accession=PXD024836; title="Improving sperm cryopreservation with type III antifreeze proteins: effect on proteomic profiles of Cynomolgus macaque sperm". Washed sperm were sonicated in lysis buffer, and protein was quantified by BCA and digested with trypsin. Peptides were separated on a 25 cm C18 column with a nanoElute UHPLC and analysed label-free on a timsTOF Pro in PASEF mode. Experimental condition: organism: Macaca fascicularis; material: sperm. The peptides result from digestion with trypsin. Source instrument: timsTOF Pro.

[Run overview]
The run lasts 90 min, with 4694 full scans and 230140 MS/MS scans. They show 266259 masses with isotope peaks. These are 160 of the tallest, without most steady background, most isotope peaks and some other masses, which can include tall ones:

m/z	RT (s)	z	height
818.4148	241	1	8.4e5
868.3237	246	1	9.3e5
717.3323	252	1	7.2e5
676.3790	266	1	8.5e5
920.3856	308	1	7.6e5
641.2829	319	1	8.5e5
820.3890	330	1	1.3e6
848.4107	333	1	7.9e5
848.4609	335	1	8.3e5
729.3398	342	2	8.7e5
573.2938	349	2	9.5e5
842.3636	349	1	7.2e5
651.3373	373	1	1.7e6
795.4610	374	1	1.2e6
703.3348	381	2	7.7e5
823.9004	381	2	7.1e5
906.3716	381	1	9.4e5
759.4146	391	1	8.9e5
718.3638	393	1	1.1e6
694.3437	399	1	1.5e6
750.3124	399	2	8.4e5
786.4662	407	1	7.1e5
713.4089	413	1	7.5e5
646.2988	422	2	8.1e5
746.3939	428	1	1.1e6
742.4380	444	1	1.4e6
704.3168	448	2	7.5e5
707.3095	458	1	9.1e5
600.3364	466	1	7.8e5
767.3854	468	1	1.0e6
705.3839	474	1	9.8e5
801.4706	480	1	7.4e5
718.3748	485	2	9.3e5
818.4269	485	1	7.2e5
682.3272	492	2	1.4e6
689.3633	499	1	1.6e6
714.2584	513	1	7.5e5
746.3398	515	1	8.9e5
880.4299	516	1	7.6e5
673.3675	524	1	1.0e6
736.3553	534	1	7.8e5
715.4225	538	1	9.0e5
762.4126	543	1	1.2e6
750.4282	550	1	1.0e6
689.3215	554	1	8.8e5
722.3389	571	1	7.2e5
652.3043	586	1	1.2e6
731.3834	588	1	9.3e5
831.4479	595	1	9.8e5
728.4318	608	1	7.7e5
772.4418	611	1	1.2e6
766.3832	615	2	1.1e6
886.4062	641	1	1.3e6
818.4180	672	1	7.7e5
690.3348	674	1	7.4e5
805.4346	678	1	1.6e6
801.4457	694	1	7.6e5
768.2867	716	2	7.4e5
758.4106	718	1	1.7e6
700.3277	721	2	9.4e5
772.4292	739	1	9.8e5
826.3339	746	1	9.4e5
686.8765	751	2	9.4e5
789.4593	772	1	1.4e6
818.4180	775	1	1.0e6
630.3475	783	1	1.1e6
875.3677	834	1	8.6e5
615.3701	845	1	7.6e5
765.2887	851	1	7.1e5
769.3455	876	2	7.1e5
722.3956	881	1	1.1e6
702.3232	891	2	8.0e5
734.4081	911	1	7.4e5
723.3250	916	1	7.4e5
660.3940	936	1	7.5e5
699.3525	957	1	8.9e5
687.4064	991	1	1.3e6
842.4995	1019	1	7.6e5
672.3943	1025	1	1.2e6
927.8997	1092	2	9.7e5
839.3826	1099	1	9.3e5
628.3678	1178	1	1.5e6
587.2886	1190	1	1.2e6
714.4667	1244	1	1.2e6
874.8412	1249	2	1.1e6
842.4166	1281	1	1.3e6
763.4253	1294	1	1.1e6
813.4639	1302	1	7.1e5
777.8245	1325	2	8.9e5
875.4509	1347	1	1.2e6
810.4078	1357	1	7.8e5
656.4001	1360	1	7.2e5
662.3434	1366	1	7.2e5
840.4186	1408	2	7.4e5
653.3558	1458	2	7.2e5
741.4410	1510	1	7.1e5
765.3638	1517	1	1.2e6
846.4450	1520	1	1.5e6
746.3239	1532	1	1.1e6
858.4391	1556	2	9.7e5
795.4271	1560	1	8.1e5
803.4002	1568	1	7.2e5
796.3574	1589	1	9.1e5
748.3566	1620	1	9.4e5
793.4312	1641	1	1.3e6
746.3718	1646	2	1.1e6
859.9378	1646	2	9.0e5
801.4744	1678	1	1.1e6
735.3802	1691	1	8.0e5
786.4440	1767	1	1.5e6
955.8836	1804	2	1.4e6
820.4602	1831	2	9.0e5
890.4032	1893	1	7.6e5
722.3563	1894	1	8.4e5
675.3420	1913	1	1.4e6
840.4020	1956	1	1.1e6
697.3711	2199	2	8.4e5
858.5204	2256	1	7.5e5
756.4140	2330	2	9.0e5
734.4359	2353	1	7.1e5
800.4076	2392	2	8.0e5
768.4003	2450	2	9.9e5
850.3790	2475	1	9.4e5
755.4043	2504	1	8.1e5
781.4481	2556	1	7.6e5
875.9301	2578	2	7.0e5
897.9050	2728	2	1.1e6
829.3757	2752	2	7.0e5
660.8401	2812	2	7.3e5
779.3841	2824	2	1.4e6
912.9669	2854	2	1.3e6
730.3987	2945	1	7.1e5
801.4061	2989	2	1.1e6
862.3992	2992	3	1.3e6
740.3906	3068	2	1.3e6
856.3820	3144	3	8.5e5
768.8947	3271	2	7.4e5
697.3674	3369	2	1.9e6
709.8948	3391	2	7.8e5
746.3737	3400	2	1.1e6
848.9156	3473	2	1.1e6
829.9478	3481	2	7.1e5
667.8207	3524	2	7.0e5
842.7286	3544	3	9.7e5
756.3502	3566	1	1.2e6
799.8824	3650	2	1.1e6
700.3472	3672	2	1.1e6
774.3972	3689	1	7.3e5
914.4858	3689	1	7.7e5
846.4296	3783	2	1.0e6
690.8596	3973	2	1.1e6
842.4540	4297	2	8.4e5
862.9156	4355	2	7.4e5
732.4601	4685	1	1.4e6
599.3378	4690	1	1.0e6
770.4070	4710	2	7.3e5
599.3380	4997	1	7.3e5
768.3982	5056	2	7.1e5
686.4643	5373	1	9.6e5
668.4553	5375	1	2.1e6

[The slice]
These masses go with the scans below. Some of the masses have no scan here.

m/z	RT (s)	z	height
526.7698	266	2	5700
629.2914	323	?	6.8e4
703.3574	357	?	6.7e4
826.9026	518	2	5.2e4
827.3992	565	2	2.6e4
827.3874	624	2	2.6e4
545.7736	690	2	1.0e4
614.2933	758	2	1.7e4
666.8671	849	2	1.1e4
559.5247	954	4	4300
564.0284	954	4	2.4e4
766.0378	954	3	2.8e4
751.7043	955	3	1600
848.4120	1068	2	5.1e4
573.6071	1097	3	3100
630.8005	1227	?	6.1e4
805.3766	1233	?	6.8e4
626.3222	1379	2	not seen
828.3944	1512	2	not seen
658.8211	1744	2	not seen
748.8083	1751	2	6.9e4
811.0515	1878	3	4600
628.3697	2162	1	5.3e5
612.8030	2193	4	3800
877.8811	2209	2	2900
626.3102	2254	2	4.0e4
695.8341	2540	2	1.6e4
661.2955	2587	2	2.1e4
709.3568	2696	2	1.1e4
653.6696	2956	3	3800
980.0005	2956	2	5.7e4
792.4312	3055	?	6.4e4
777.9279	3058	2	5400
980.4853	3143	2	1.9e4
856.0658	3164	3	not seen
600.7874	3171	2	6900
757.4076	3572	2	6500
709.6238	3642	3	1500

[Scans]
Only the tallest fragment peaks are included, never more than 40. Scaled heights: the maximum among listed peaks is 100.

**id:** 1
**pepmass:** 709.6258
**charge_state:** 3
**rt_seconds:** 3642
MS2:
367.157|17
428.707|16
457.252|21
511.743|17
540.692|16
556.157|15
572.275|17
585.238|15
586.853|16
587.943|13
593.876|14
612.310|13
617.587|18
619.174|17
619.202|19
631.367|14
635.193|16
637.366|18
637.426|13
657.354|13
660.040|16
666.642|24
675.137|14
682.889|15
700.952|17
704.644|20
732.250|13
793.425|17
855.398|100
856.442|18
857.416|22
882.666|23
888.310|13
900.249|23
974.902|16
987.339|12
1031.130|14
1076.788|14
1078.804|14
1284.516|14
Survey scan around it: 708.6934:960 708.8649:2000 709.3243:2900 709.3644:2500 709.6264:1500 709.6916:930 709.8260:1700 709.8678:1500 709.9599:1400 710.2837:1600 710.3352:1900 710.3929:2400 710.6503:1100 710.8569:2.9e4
Fragment ions:
457.252: y4
572.275: y5
855.398: y7
Rank 1: MC[Carbamidomethyl]GSDSEMFNIPWDNPAR, probability 60%

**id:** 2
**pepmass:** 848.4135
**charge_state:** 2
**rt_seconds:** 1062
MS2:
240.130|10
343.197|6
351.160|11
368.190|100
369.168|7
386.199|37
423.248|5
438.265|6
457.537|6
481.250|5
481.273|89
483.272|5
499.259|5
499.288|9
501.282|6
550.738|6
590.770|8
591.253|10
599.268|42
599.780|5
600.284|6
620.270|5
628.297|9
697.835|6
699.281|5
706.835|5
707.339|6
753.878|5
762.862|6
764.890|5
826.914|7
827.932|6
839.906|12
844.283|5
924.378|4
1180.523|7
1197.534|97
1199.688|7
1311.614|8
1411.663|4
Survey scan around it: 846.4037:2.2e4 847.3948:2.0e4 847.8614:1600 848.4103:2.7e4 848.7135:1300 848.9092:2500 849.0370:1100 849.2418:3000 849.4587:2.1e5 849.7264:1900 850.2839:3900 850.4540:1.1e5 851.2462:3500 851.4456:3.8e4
Fragment ions:
368.190: b3-H2O
369.168: b3-NH3
386.199: b3
481.250: y4-H2O
481.273: b4-H2O
499.259: y4
599.268: y10++
628.297: y5
753.878: y13-H2O++
1180.523: b10-NH3
1197.534: y10
1411.663: y12
Rank 1: [Carbamyl]-QITIPSQEQEHSQK, probability 40%

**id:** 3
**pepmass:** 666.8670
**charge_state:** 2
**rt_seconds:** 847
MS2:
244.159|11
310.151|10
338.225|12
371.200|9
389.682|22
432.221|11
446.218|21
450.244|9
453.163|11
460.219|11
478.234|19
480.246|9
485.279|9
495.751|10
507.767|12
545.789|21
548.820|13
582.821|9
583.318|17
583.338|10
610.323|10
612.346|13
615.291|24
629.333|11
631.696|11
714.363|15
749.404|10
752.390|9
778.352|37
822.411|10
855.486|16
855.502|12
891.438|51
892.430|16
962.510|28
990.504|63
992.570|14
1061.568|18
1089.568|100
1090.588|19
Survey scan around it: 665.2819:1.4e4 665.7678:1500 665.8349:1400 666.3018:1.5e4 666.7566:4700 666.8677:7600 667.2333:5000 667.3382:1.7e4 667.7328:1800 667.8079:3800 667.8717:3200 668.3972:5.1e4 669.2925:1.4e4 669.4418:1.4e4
Fragment ions:
244.159: y2
389.682: b7++
446.218: b8++
460.219: b5-H2O
478.234: b5
495.751: b9++
582.821: y10++
615.291: b6
778.352: b7
855.502: y7
891.438: b8
962.510: a9
990.504: b9
1061.568: a10
1089.568: b10
Rank 1: PAATHHYLVVPK, probability 99%

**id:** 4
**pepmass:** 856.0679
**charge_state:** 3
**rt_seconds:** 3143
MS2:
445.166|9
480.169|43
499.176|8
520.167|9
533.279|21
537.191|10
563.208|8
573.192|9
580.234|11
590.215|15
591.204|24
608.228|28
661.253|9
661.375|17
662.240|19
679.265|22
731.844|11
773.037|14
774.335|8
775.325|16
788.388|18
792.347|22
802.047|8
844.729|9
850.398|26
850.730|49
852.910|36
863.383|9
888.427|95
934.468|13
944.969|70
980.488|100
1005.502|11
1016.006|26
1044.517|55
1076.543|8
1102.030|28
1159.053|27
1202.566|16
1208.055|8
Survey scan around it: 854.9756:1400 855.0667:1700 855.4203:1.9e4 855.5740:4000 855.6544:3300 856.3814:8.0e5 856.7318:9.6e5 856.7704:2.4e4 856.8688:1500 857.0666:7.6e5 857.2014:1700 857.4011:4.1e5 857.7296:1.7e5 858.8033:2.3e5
Fragment ions:
480.169: b4
520.167: b5-NH3
533.279: y4
537.191: b5
580.234: a6
590.215: b6-H2O
591.204: b6-NH3
608.228: b6
661.253: b7-H2O
661.375: y5
662.240: b7-NH3
679.265: b7
774.335: b8-H2O
775.325: b8-NH3
792.347: b8
850.398: parent-NH3+++
850.730: parent-NH3+++ M+1
863.383: b9
Rank 1: YSNDGAALAELEEQAASANKPNFR, probability 90%

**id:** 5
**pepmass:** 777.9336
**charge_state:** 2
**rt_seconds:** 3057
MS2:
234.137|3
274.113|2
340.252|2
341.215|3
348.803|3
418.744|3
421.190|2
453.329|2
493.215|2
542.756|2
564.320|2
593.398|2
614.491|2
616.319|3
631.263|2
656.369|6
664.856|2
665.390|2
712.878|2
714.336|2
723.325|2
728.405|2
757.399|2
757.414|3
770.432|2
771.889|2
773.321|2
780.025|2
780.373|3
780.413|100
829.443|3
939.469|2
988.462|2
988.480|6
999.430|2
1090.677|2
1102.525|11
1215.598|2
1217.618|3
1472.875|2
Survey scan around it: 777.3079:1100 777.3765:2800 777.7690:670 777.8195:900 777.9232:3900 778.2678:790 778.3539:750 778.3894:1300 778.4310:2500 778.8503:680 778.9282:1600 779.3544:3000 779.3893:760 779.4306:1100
Fragment ions:
542.756: y10-H2O++
656.369: y6
712.878: y13-NH3++
757.414: y7
988.480: y9
1102.525: y10
1215.598: y11
Rank 1: LILLNC[Carbamidomethyl]ATPDAVVR, probability 90%

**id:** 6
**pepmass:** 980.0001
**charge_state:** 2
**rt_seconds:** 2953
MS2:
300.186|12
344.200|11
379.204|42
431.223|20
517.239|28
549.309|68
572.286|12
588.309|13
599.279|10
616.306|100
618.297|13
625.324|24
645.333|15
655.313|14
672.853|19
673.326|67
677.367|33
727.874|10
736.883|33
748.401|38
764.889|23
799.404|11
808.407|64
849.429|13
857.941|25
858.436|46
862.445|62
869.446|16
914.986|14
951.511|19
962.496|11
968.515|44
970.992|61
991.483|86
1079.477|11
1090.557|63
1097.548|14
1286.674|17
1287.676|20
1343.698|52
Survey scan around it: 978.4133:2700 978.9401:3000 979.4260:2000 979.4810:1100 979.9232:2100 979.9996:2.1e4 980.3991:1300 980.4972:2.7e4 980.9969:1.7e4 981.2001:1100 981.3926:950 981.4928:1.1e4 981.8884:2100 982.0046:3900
Fragment ions:
344.200: b3
379.204: y3
431.223: b4
549.309: y5
588.309: a6
599.279: b6-NH3
616.306: b6
645.333: a7
655.313: b7-H2O
673.326: b7
677.367: y6
727.874: y14-NH3++
748.401: y7
764.889: y15++
799.404: y16-H2O++
808.407: y16++
849.429: y17-NH3++
857.941: y17++
858.436: y17++ M+1
862.445: y8
869.446: b9
968.515: b10
970.992: parent-H2O++
991.483: y9
1090.557: y10
1097.548: b11
1286.674: y12
1287.676: y12 M+1
1343.698: y13
Rank 1: MLVSGQGPVVENAQGLGFR, probability 99%

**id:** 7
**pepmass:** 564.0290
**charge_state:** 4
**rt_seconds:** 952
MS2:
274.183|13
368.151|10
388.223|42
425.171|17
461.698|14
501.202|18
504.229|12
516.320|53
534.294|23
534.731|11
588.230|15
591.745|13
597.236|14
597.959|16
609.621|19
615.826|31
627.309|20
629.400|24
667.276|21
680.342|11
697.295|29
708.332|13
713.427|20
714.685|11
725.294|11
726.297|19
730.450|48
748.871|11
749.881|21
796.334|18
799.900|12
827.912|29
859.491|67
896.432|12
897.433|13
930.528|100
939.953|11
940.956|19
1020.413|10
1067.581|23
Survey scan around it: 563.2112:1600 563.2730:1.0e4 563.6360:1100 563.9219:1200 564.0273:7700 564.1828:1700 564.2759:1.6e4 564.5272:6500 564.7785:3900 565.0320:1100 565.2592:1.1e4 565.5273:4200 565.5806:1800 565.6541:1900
Fragment ions:
274.183: y2
368.151: internal THE
388.223: y3
425.171: internal GTHE
501.202: internal EYHA
516.320: y4
534.294: y9++
597.959: y15+++
615.826: y10++
629.400: y5
680.342: y11++
713.427: y6-NH3
730.450: y6
748.871: y12++
827.912: y14++
859.491: y7
896.432: y15++
930.528: y8
939.953: y16++
1067.581: y9
Rank 1: LNFSHGTHEYHAETIKNVR, probability 99%

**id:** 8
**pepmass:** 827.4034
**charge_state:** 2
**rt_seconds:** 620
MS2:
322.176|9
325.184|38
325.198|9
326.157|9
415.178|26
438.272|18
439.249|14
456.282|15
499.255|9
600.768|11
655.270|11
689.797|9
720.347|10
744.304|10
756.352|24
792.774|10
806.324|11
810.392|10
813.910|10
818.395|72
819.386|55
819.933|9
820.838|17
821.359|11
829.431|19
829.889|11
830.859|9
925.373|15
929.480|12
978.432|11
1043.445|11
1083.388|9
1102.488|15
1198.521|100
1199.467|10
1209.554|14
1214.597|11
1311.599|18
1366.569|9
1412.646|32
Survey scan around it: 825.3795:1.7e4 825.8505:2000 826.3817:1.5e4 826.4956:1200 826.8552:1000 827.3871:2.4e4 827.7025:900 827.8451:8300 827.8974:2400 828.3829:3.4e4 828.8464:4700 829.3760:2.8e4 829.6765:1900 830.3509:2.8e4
Fragment ions:
325.184: b3-H2O
439.249: b4-NH3
499.255: y4
756.352: y6
818.395: parent-H2O++
1198.521: y10
1311.599: y11
1412.646: y12
Rank 1: QITIPSQ[Deamidated]EQEHSQK, probability 80%

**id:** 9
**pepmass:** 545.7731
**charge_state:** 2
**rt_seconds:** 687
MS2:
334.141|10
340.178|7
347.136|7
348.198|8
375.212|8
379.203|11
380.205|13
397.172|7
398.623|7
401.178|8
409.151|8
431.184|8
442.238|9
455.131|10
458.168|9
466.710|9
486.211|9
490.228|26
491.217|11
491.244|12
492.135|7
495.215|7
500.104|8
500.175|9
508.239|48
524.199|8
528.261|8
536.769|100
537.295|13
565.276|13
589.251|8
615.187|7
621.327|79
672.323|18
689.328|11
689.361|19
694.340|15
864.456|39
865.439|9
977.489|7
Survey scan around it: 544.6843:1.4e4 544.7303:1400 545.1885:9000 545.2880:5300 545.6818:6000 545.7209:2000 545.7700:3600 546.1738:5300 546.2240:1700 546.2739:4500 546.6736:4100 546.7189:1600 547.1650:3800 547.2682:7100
Fragment ions:
334.141: internal EGF
375.212: y6++
379.203: y3
491.217: y4-NH3
536.769: parent-H2O++
621.327: y5
694.340: b6-H2O
864.456: y7
Rank 1: EPDKIEGFR, probability 95%

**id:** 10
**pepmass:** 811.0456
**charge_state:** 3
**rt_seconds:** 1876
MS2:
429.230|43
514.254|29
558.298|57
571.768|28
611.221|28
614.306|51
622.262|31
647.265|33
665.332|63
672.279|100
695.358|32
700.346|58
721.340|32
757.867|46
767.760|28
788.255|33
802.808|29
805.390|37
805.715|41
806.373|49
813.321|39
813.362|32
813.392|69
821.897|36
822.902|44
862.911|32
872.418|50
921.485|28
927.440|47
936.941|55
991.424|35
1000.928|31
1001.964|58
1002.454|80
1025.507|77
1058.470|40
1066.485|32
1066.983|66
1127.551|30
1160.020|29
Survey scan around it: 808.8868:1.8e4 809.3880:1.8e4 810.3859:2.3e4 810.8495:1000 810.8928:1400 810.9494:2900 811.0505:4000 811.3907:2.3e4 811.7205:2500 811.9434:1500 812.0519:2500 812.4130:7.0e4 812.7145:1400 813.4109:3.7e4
Fragment ions:
429.230: b4
614.306: y11++
665.332: internal PAYHPV
700.346: y13++
862.911: y16-H2O++
927.440: y17-H2O++
1001.964: y18++
1025.507: y9
1066.485: y19++
1066.983: y19++ M+1
Rank 1: LSVEMETQNATTTPAYHPVDAR, probability 60%

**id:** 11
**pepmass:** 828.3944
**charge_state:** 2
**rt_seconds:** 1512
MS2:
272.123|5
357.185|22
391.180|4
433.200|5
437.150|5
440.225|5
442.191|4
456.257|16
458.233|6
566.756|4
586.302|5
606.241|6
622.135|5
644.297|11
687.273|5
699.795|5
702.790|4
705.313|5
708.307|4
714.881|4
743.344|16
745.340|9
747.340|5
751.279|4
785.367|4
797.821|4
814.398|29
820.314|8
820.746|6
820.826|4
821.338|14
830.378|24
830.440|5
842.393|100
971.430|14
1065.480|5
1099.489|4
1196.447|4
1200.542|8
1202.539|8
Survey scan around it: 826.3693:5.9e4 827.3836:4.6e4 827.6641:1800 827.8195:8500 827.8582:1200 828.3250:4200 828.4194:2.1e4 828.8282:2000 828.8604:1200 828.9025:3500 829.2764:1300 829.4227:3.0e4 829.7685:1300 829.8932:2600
Fragment ions:
357.185: b3
433.200: y3
442.191: internal PASGE
456.257: b4
458.233: internal AWVT
743.344: y13++
745.340: y7
814.398: b7
842.393: y8
971.430: y9
1099.489: y10
1200.542: y11
Rank 1: VAWVTQEPPASGEER, probability 99%

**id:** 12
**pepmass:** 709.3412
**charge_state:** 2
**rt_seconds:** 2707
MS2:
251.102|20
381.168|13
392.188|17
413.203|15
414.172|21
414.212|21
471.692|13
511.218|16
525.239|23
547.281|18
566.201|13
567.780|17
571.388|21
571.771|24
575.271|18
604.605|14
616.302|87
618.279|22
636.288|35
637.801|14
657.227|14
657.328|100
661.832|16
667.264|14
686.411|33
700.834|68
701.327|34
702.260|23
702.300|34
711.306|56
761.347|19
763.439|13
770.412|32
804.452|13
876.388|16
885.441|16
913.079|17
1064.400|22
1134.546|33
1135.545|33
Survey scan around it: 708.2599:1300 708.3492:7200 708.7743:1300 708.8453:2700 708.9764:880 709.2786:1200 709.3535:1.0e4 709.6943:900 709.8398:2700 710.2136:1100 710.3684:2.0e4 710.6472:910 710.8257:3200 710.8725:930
Fragment ions:
414.172: internal FHE
567.780: y9++
571.771: b9++
616.302: y10++
636.288: b10++
657.328: y5
700.834: parent-NH3++
761.347: b6
770.412: y6
1134.546: y9
1135.545: y9 M+1
Rank 1: WPSYNIPFHEK, probability 99%

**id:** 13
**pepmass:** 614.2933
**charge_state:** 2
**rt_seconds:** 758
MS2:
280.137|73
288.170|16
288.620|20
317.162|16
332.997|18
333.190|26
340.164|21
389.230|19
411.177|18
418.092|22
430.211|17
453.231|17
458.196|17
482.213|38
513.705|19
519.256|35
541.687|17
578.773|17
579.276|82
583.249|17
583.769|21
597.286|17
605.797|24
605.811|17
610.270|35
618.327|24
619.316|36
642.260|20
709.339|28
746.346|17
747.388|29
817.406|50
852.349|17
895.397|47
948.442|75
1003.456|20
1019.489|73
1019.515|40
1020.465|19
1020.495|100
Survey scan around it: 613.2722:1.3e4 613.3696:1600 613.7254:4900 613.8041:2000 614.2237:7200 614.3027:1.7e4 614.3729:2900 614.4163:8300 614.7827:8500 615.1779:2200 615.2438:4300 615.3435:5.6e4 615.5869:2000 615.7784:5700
Fragment ions:
280.137: b3
333.190: y2
411.177: b4
430.211: internal MAQV
482.213: b5
519.256: y4
578.773: y10++
610.270: b6
618.327: y5
709.339: b7
817.406: y7
895.397: b9
948.442: y8
1019.489: y9
Rank 1: AHAMAQVDAWK, probability 99%

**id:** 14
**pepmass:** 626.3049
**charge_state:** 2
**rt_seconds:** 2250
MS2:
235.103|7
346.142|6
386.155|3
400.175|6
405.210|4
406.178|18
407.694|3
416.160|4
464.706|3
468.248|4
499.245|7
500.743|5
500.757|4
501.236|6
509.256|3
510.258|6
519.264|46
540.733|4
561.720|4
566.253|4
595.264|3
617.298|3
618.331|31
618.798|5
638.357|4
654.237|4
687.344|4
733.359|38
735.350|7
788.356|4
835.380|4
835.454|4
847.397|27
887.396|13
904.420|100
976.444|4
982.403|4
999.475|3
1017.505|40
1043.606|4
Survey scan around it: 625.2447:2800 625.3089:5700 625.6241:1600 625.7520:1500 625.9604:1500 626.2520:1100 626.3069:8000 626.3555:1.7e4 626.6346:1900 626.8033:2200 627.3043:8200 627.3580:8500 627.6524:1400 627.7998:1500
Fragment ions:
235.103: b2
405.210: b4
406.178: y3
500.743: y9-NH3++
501.236: b5-H2O
509.256: y9++
519.264: y4
617.298: parent-H2O++
618.331: y5
733.359: b7
847.397: y7
887.396: y8-NH3
904.420: y8
1017.505: y9
Rank 1: SFIGNDVLC[Carbamidomethyl]AR, probability 99%

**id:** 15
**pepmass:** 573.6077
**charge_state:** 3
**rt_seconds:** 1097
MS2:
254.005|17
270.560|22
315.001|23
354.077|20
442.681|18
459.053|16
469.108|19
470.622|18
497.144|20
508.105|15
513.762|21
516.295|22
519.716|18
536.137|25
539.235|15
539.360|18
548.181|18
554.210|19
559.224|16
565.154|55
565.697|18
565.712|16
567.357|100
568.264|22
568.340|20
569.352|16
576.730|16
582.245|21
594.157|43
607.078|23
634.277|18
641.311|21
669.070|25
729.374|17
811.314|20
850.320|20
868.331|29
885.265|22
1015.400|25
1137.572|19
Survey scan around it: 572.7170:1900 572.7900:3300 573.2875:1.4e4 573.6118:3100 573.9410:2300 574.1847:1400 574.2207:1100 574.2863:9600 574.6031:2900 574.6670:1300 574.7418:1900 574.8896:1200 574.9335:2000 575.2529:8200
Fragment ions:
539.360: a5
567.357: b5
576.730: y9++
582.245: y4
811.314: y6
850.320: y7-H2O
868.331: y7
1015.400: y8
1137.572: b10
Rank 1: SRPLIHFGNDYEDR, probability 90%

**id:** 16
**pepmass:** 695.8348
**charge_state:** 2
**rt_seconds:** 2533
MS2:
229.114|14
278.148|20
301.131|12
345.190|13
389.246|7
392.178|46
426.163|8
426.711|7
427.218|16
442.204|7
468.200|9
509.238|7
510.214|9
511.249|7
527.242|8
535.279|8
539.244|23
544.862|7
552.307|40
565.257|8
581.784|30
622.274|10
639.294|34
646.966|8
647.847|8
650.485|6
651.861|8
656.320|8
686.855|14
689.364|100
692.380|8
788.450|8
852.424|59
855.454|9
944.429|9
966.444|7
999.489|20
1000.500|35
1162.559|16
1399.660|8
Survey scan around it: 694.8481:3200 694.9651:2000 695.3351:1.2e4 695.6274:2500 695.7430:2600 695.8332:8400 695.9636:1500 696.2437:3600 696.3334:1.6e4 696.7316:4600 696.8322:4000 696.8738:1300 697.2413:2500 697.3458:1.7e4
Fragment ions:
229.114: b2
345.190: y5++
389.246: y3
392.178: b3
426.163: internal DYF
426.711: y6++
511.249: a4
535.279: y4-NH3
539.244: b4
552.307: y4
581.784: y8++
639.294: y9++
689.364: y5
852.424: y6
999.489: y7
1162.559: y8
Rank 1: LDYFYHYLTR, probability 99%

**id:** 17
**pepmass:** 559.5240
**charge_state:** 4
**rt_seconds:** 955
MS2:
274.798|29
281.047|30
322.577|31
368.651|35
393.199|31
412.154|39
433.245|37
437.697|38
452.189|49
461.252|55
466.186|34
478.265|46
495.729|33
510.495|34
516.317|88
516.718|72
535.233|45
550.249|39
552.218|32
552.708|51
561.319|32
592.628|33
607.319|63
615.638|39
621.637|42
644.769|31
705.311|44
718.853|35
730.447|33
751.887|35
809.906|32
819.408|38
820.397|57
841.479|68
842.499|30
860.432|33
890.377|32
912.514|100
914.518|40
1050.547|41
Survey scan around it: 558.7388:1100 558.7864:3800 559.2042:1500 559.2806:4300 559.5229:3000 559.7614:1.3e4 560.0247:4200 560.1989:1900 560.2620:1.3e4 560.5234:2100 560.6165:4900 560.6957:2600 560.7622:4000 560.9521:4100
Fragment ions:
516.317: y4
730.447: y6
809.906: y14-H2O++
841.479: y7
912.514: y8
Rank 1: LNFSHGTHEYHAE[Dehydrated]TIKNVR, probability 25% / LNFSHGTHEYHAET[Dehydrated]IKNVR, probability 5%

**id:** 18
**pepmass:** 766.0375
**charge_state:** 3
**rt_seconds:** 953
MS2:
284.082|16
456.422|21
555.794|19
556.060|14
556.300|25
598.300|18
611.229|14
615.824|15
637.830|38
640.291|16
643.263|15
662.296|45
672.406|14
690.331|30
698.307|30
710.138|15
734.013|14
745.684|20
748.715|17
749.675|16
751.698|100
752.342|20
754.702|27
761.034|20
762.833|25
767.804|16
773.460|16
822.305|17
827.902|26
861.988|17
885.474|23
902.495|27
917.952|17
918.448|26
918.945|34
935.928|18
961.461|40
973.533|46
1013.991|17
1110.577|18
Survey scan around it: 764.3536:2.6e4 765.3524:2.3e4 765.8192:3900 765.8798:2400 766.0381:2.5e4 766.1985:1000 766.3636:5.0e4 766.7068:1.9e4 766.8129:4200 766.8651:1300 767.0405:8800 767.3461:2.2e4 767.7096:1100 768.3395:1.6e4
Fragment ions:
555.794: y9++
556.300: y9++ M+1
662.296: b11++
672.406: y5
690.331: y17+++
773.460: y6
885.474: y7-NH3
902.495: y7
917.952: y15++
918.448: y15++ M+1
918.945: y15++ M+2
961.461: y16++
973.533: y8
1110.577: y9
Rank 1: LNFSHGTHEYHAETIK[Carbamyl]NVR, probability 40%

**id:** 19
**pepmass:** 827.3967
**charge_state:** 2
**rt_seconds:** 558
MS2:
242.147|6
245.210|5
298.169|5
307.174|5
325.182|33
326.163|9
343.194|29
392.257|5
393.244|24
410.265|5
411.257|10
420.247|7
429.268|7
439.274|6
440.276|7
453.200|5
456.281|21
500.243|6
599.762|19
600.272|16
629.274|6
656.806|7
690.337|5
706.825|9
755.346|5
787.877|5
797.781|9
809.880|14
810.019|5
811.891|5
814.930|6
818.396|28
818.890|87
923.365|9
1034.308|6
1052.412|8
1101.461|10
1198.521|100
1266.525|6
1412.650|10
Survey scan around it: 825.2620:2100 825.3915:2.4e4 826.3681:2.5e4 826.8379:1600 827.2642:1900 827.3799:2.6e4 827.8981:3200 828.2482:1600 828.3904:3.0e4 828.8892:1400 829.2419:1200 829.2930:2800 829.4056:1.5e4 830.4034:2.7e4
Fragment ions:
242.147: b2
325.182: b3-H2O
326.163: b3-NH3
343.194: b3
456.281: b4
500.243: y4
599.762: y10++
629.274: y5
706.825: y12++
818.396: parent-H2O++
818.890: parent-NH3++
1101.461: y9
1198.521: y10
1412.650: y12
Rank 1: QITIPSQEQEHSQ[Deamidated]K, probability 65%

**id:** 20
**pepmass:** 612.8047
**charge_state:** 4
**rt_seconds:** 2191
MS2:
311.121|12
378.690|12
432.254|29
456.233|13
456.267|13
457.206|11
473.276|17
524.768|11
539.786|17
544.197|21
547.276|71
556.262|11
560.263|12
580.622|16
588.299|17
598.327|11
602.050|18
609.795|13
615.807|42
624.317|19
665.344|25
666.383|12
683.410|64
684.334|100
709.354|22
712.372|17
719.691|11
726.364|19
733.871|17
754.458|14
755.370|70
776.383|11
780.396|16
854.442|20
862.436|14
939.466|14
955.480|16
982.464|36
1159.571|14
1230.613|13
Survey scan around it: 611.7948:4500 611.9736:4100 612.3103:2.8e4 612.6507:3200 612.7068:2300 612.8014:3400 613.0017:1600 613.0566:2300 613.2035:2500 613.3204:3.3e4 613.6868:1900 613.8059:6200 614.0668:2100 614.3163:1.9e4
Fragment ions:
432.254: y4
547.276: y5
560.263: b10++
580.622: y17+++
609.795: b11++
615.807: y12++
665.344: y13++
684.334: y6
709.354: b6
733.871: y14++
755.370: y7
780.396: b7
854.442: y8
955.480: y9
982.464: b9
1159.571: y11
1230.613: y12
Rank 1: HIK[Carbamyl]ATDAMAHVAGFTVAHDVSAR, probability 80% / [Carbamyl]-HIKATDAMAHVAGFTVAHDVSAR, probability 10%

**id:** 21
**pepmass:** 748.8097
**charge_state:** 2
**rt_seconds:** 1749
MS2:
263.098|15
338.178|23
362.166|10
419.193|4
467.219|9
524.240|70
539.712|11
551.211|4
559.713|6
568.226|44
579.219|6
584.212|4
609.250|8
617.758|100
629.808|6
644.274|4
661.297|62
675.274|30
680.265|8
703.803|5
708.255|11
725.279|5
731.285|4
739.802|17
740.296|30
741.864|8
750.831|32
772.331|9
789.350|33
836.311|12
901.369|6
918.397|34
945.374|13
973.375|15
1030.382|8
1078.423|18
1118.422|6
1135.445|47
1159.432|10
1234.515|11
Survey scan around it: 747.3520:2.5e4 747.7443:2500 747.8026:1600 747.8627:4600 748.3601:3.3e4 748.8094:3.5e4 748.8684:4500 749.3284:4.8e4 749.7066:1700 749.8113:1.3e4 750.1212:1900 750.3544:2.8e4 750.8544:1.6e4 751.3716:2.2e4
Fragment ions:
263.098: b2
338.178: y2
362.166: b3
419.193: b4
467.219: y3
524.240: y4
539.712: y8++
559.713: y9-NH3++
568.226: y9++
579.219: b5
609.250: y10-NH3++
617.758: y10++
644.274: y5-NH3
661.297: y5
675.274: y11++
680.265: a6
708.255: b6
739.802: parent-H2O++
740.296: parent-NH3++
772.331: y6-NH3
789.350: y6
836.311: b7
901.369: y7-NH3
918.397: y7
945.374: a8
973.375: b8
1030.382: b9
1078.423: y8
1118.422: y9-NH3
1135.445: y9
1159.432: b10
1234.515: y10
Rank 1: FDVGC[Carbamidomethyl]EQHGEYR, probability 99%

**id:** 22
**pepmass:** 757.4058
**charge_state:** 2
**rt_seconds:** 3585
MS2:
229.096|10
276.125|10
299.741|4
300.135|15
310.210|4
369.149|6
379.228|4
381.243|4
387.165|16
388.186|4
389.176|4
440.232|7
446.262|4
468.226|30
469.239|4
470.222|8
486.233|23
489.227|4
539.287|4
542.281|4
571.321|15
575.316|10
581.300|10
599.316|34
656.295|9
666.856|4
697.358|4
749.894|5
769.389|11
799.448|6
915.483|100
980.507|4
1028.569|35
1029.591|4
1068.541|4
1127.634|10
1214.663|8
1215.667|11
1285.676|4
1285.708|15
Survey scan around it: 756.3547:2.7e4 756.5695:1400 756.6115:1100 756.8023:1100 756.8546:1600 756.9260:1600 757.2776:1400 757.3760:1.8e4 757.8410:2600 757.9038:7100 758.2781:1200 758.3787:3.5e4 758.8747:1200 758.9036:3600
Fragment ions:
229.096: b2
300.135: b3
310.210: internal VIP
387.165: b4
468.226: b5-H2O
470.222: internal PSGVE
486.233: b5
571.321: a6
575.316: y4
581.300: b6-H2O
599.316: b6
656.295: internal PSGVEW
915.483: y8
1028.569: y9
1127.634: y10
1214.663: y11
1215.667: y11 M+1
1285.708: y12
Rank 1: PMASVIPSGVEWIK, probability 99%

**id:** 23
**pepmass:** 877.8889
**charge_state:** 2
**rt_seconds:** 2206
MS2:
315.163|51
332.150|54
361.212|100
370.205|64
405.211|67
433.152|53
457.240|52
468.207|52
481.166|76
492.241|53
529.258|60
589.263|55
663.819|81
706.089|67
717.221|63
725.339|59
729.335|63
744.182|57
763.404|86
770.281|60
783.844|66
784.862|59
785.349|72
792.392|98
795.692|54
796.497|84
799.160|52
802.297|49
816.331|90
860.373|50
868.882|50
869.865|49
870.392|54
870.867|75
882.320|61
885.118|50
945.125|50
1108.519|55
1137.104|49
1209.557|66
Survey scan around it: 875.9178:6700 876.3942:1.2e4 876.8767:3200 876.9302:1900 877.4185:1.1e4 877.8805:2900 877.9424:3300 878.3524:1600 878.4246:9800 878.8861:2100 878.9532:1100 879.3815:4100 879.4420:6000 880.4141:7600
Fragment ions: nothing assigned
Rank 1: no peptide assigned

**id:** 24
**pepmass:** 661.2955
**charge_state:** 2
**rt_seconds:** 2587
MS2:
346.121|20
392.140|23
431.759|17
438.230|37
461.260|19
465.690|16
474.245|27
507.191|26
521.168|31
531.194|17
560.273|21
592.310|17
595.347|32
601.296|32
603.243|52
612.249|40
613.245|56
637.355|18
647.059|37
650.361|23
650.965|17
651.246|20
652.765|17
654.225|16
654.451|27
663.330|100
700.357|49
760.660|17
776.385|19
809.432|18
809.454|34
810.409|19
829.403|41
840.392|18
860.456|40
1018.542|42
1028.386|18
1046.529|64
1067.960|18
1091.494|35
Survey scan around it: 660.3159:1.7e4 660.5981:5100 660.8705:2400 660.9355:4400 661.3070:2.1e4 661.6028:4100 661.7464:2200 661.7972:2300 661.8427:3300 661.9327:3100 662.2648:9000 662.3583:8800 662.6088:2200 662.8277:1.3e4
Fragment ions:
346.121: b3
438.230: y4
601.296: y5
700.357: y6
829.403: y7
1091.494: y9
Rank 1: TEDFEVYFSGK, probability 99%

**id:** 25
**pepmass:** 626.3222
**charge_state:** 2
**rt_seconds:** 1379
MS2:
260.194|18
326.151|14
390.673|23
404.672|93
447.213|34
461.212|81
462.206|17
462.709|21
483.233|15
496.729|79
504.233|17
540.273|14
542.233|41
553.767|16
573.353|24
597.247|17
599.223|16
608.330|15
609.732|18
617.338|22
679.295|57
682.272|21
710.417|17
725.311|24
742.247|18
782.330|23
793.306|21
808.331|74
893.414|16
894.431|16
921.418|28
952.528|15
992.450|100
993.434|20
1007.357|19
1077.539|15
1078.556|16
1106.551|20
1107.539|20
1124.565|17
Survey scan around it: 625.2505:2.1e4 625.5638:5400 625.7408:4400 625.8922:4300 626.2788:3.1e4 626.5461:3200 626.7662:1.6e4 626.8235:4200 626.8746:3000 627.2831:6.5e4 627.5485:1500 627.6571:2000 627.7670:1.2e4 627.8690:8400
Fragment ions:
260.194: y2
404.672: b6++
461.212: b7++
496.729: b8++
542.233: b4
573.353: y5
679.295: b5
710.417: y6
808.331: b6
893.414: a7
921.418: b7
952.528: y8
992.450: b8
Rank 1: C[Pyro-carbamidomethyl]RLEHELAIK, probability 75%

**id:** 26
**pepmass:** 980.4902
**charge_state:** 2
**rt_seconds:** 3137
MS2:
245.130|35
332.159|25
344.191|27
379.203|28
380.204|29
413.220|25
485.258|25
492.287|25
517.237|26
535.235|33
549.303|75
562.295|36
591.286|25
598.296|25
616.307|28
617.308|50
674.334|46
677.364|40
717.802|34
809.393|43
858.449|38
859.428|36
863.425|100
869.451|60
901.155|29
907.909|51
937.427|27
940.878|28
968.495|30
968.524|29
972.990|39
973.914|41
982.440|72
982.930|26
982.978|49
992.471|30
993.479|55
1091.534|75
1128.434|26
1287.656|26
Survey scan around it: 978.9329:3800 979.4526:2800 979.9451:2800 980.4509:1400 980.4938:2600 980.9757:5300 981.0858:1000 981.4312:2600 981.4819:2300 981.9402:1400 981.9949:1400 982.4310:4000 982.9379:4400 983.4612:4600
Against scan 6, this peptide measures about 0.98 Da heavier. Shared peaks include that scan's b3, b6, b9, b10, y3, y5 and y6. Shifted by that mass, divided by the ion's charge: that scan's y8 to 863.425, y9 to 992.471, y10 to 1091.534, y12 to 1287.656, y17++ to 858.449.
Fragment ions:
245.130: b2
344.191: b3
379.203: y3
413.220: b4-H2O
492.287: y4
549.303: y5
598.296: b6-H2O
616.307: b6
677.364: y6
858.449: y17++
863.425: y8
869.451: b9
968.524: b10
992.471: y9
1091.534: y10
1287.656: y12
Rank 1: MLVSGQGPVVEN[Deamidated]AQGLGFR, probability 85% / MLVSGQGPVVENAQ[Deamidated]GLGFR, probability 5%

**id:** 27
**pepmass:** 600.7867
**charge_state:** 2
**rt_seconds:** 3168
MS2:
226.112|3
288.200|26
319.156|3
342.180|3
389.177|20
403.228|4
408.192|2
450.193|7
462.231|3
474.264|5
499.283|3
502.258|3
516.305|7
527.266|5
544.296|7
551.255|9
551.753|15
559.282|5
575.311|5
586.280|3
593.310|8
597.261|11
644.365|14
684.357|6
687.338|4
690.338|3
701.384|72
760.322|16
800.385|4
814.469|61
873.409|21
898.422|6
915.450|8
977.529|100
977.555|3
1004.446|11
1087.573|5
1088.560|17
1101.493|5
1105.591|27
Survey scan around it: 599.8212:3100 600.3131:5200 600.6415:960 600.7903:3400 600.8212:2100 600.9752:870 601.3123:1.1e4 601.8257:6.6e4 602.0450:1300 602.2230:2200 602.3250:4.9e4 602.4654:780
Fragment ions:
319.156: y3
450.193: y4
551.255: y9++
597.261: y5
760.322: y6
873.409: y7
1004.446: y8
1101.493: y9
Rank 1: VPMLYFMGDK, probability 99%

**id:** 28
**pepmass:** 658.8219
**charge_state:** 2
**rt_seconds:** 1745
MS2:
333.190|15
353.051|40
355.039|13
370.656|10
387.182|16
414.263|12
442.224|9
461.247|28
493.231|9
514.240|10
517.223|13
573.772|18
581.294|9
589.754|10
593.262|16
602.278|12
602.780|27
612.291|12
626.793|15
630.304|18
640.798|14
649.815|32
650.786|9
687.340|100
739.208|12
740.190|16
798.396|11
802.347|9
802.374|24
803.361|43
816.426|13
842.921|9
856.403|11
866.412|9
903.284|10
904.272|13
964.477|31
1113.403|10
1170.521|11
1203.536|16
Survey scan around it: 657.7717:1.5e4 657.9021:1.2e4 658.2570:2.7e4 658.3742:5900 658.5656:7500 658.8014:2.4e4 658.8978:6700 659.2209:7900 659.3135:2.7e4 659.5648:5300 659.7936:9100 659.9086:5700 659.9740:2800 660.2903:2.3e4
Fragment ions:
333.190: y2
387.182: b4
461.247: y3
514.240: y8-H2O++
573.772: y9++
602.278: y10++
612.291: b6-H2O
630.304: b6
649.815: parent-H2O++
687.340: y5
802.374: y6
856.403: b8
1170.521: b10
1203.536: y10
Rank 1: IGTDKDPEQWK, probability 99%

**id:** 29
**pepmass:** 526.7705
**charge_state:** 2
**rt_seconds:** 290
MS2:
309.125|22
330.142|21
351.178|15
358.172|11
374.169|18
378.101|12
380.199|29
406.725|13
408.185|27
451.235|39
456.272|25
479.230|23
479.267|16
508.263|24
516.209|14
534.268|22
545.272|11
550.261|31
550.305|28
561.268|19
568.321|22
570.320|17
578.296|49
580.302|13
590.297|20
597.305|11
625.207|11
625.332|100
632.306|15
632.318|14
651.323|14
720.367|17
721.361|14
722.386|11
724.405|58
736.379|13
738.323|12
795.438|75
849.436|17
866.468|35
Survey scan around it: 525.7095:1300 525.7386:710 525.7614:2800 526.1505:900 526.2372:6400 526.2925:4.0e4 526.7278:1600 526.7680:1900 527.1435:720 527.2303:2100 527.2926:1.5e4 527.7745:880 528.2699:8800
Fragment ions:
309.125: internal GNH
568.321: y5
625.332: y6
724.405: y7
795.438: y8
849.436: y9-NH3
866.468: y9
Rank 1: DAAAVGNHVAK, probability 80%

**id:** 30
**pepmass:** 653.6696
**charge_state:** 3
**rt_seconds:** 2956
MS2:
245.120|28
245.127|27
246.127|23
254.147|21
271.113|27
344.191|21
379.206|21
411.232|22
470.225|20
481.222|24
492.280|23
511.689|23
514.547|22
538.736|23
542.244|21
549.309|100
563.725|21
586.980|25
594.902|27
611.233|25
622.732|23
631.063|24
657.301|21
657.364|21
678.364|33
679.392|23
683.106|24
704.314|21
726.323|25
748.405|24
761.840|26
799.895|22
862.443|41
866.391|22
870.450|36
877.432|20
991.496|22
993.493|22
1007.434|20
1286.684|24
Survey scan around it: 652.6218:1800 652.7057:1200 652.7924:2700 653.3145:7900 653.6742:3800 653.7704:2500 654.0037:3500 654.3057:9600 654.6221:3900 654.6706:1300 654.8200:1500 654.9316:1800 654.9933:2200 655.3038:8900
The same neutral mass as scan 6, at another charge and at about the same time. The peaks in common include that scan's b3, y3, y5, y7, y8, y9 and y12.
Fragment ions:
245.127: b2
254.147: internal GPV
344.191: b3
379.206: y3
492.280: y4
549.309: y5
748.405: y7
799.895: y16-NH3++
862.443: y8
991.496: y9
1286.684: y12
Rank 1: MLVSGQGPVVENAQGLGFR, probability 90%

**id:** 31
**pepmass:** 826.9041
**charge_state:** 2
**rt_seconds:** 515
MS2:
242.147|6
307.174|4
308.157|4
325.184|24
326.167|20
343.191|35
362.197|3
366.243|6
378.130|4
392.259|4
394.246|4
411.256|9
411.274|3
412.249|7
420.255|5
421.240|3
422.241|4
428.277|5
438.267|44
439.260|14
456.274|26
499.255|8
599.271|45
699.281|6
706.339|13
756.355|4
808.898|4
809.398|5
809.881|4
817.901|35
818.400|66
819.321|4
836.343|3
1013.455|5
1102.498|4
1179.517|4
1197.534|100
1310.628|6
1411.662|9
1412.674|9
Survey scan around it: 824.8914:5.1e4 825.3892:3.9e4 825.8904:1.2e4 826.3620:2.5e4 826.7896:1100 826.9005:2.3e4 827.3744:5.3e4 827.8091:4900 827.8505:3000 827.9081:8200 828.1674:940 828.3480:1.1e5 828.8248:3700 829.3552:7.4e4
Fragment ions:
242.147: b2
325.184: b3-H2O
326.167: b3-NH3
343.191: b3
362.197: y3
438.267: b4-H2O
456.274: b4
499.255: y4
599.271: y10++
699.281: internal PSQEQE
706.339: y12++
756.355: y6
817.901: parent-H2O++
818.400: parent-NH3++
1013.455: y8
1179.517: y10-H2O
1197.534: y10
1310.628: y11
1411.662: y12
1412.674: y12 M+1
Rank 1: QITIPSQEQEHSQK, probability 99%

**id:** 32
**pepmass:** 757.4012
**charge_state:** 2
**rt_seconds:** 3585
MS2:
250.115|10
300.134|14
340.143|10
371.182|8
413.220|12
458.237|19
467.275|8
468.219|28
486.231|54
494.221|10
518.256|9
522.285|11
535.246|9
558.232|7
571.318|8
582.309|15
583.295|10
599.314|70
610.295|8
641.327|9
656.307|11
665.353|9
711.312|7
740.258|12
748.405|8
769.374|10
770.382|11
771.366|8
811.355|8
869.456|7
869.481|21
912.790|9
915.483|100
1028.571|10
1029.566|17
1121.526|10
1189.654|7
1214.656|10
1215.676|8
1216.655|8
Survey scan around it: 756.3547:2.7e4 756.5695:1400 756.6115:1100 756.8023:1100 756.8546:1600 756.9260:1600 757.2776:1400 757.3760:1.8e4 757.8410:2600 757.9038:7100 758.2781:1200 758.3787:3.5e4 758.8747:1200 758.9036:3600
The same precursor as scan 22 and at about the same time. Recurring here: scan 22's b3, b5, b6, y8, y9 and y11.
Fragment ions:
300.134: b3
458.237: y8++
468.219: b5-H2O
486.231: b5
571.318: a6
599.314: b6
915.483: y8
1028.571: y9
1214.656: y11
Rank 1: PMASVIPSGVEWIK, probability 60%

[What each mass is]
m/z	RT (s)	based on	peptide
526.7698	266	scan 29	DAAAVGNHVAK (uncertain)
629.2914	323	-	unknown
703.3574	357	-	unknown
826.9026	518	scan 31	QITIPSQEQEHSQK
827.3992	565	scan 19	QITIPSQEQEHSQ[Deamidated]K (uncertain)
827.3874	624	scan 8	QITIPSQ[Deamidated]EQEHSQK (uncertain)
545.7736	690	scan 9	EPDKIEGFR
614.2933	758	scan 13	AHAMAQVDAWK
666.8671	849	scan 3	PAATHHYLVVPK
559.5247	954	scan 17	LNFSHGTHEYHAE[Dehydrated]TIKNVR (only a guess)
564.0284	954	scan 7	LNFSHGTHEYHAETIKNVR
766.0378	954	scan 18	LNFSHGTHEYHAETIK[Carbamyl]NVR (only a guess)
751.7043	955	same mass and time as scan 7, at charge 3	LNFSHGTHEYHAETIKNVR
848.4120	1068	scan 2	[Carbamyl]-QITIPSQEQEHSQK (only a guess)
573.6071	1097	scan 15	SRPLIHFGNDYEDR
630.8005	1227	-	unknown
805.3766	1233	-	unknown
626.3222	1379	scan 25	C[Pyro-carbamidomethyl]RLEHELAIK (uncertain)
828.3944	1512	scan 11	VAWVTQEPPASGEER
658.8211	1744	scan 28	IGTDKDPEQWK
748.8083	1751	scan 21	FDVGC[Carbamidomethyl]EQHGEYR
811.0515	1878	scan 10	LSVEMETQNATTTPAYHPVDAR (uncertain)
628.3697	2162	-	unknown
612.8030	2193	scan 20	HIK[Carbamyl]ATDAMAHVAGFTVAHDVSAR (site uncertain)
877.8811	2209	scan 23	unknown
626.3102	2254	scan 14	SFIGNDVLC[Carbamidomethyl]AR
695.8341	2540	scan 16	LDYFYHYLTR
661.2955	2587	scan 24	TEDFEVYFSGK
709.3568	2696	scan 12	WPSYNIPFHEK
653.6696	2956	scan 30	MLVSGQGPVVENAQGLGFR
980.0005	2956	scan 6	MLVSGQGPVVENAQGLGFR
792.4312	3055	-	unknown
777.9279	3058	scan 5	LILLNC[Carbamidomethyl]ATPDAVVR
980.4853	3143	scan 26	MLVSGQGPVVEN[Deamidated]AQGLGFR (site uncertain)
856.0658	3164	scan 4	YSNDGAALAELEEQAASANKPNFR
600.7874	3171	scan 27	VPMLYFMGDK
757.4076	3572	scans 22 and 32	PMASVIPSGVEWIK
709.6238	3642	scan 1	MC[Carbamidomethyl]GSDSEMFNIPWDNPAR (uncertain)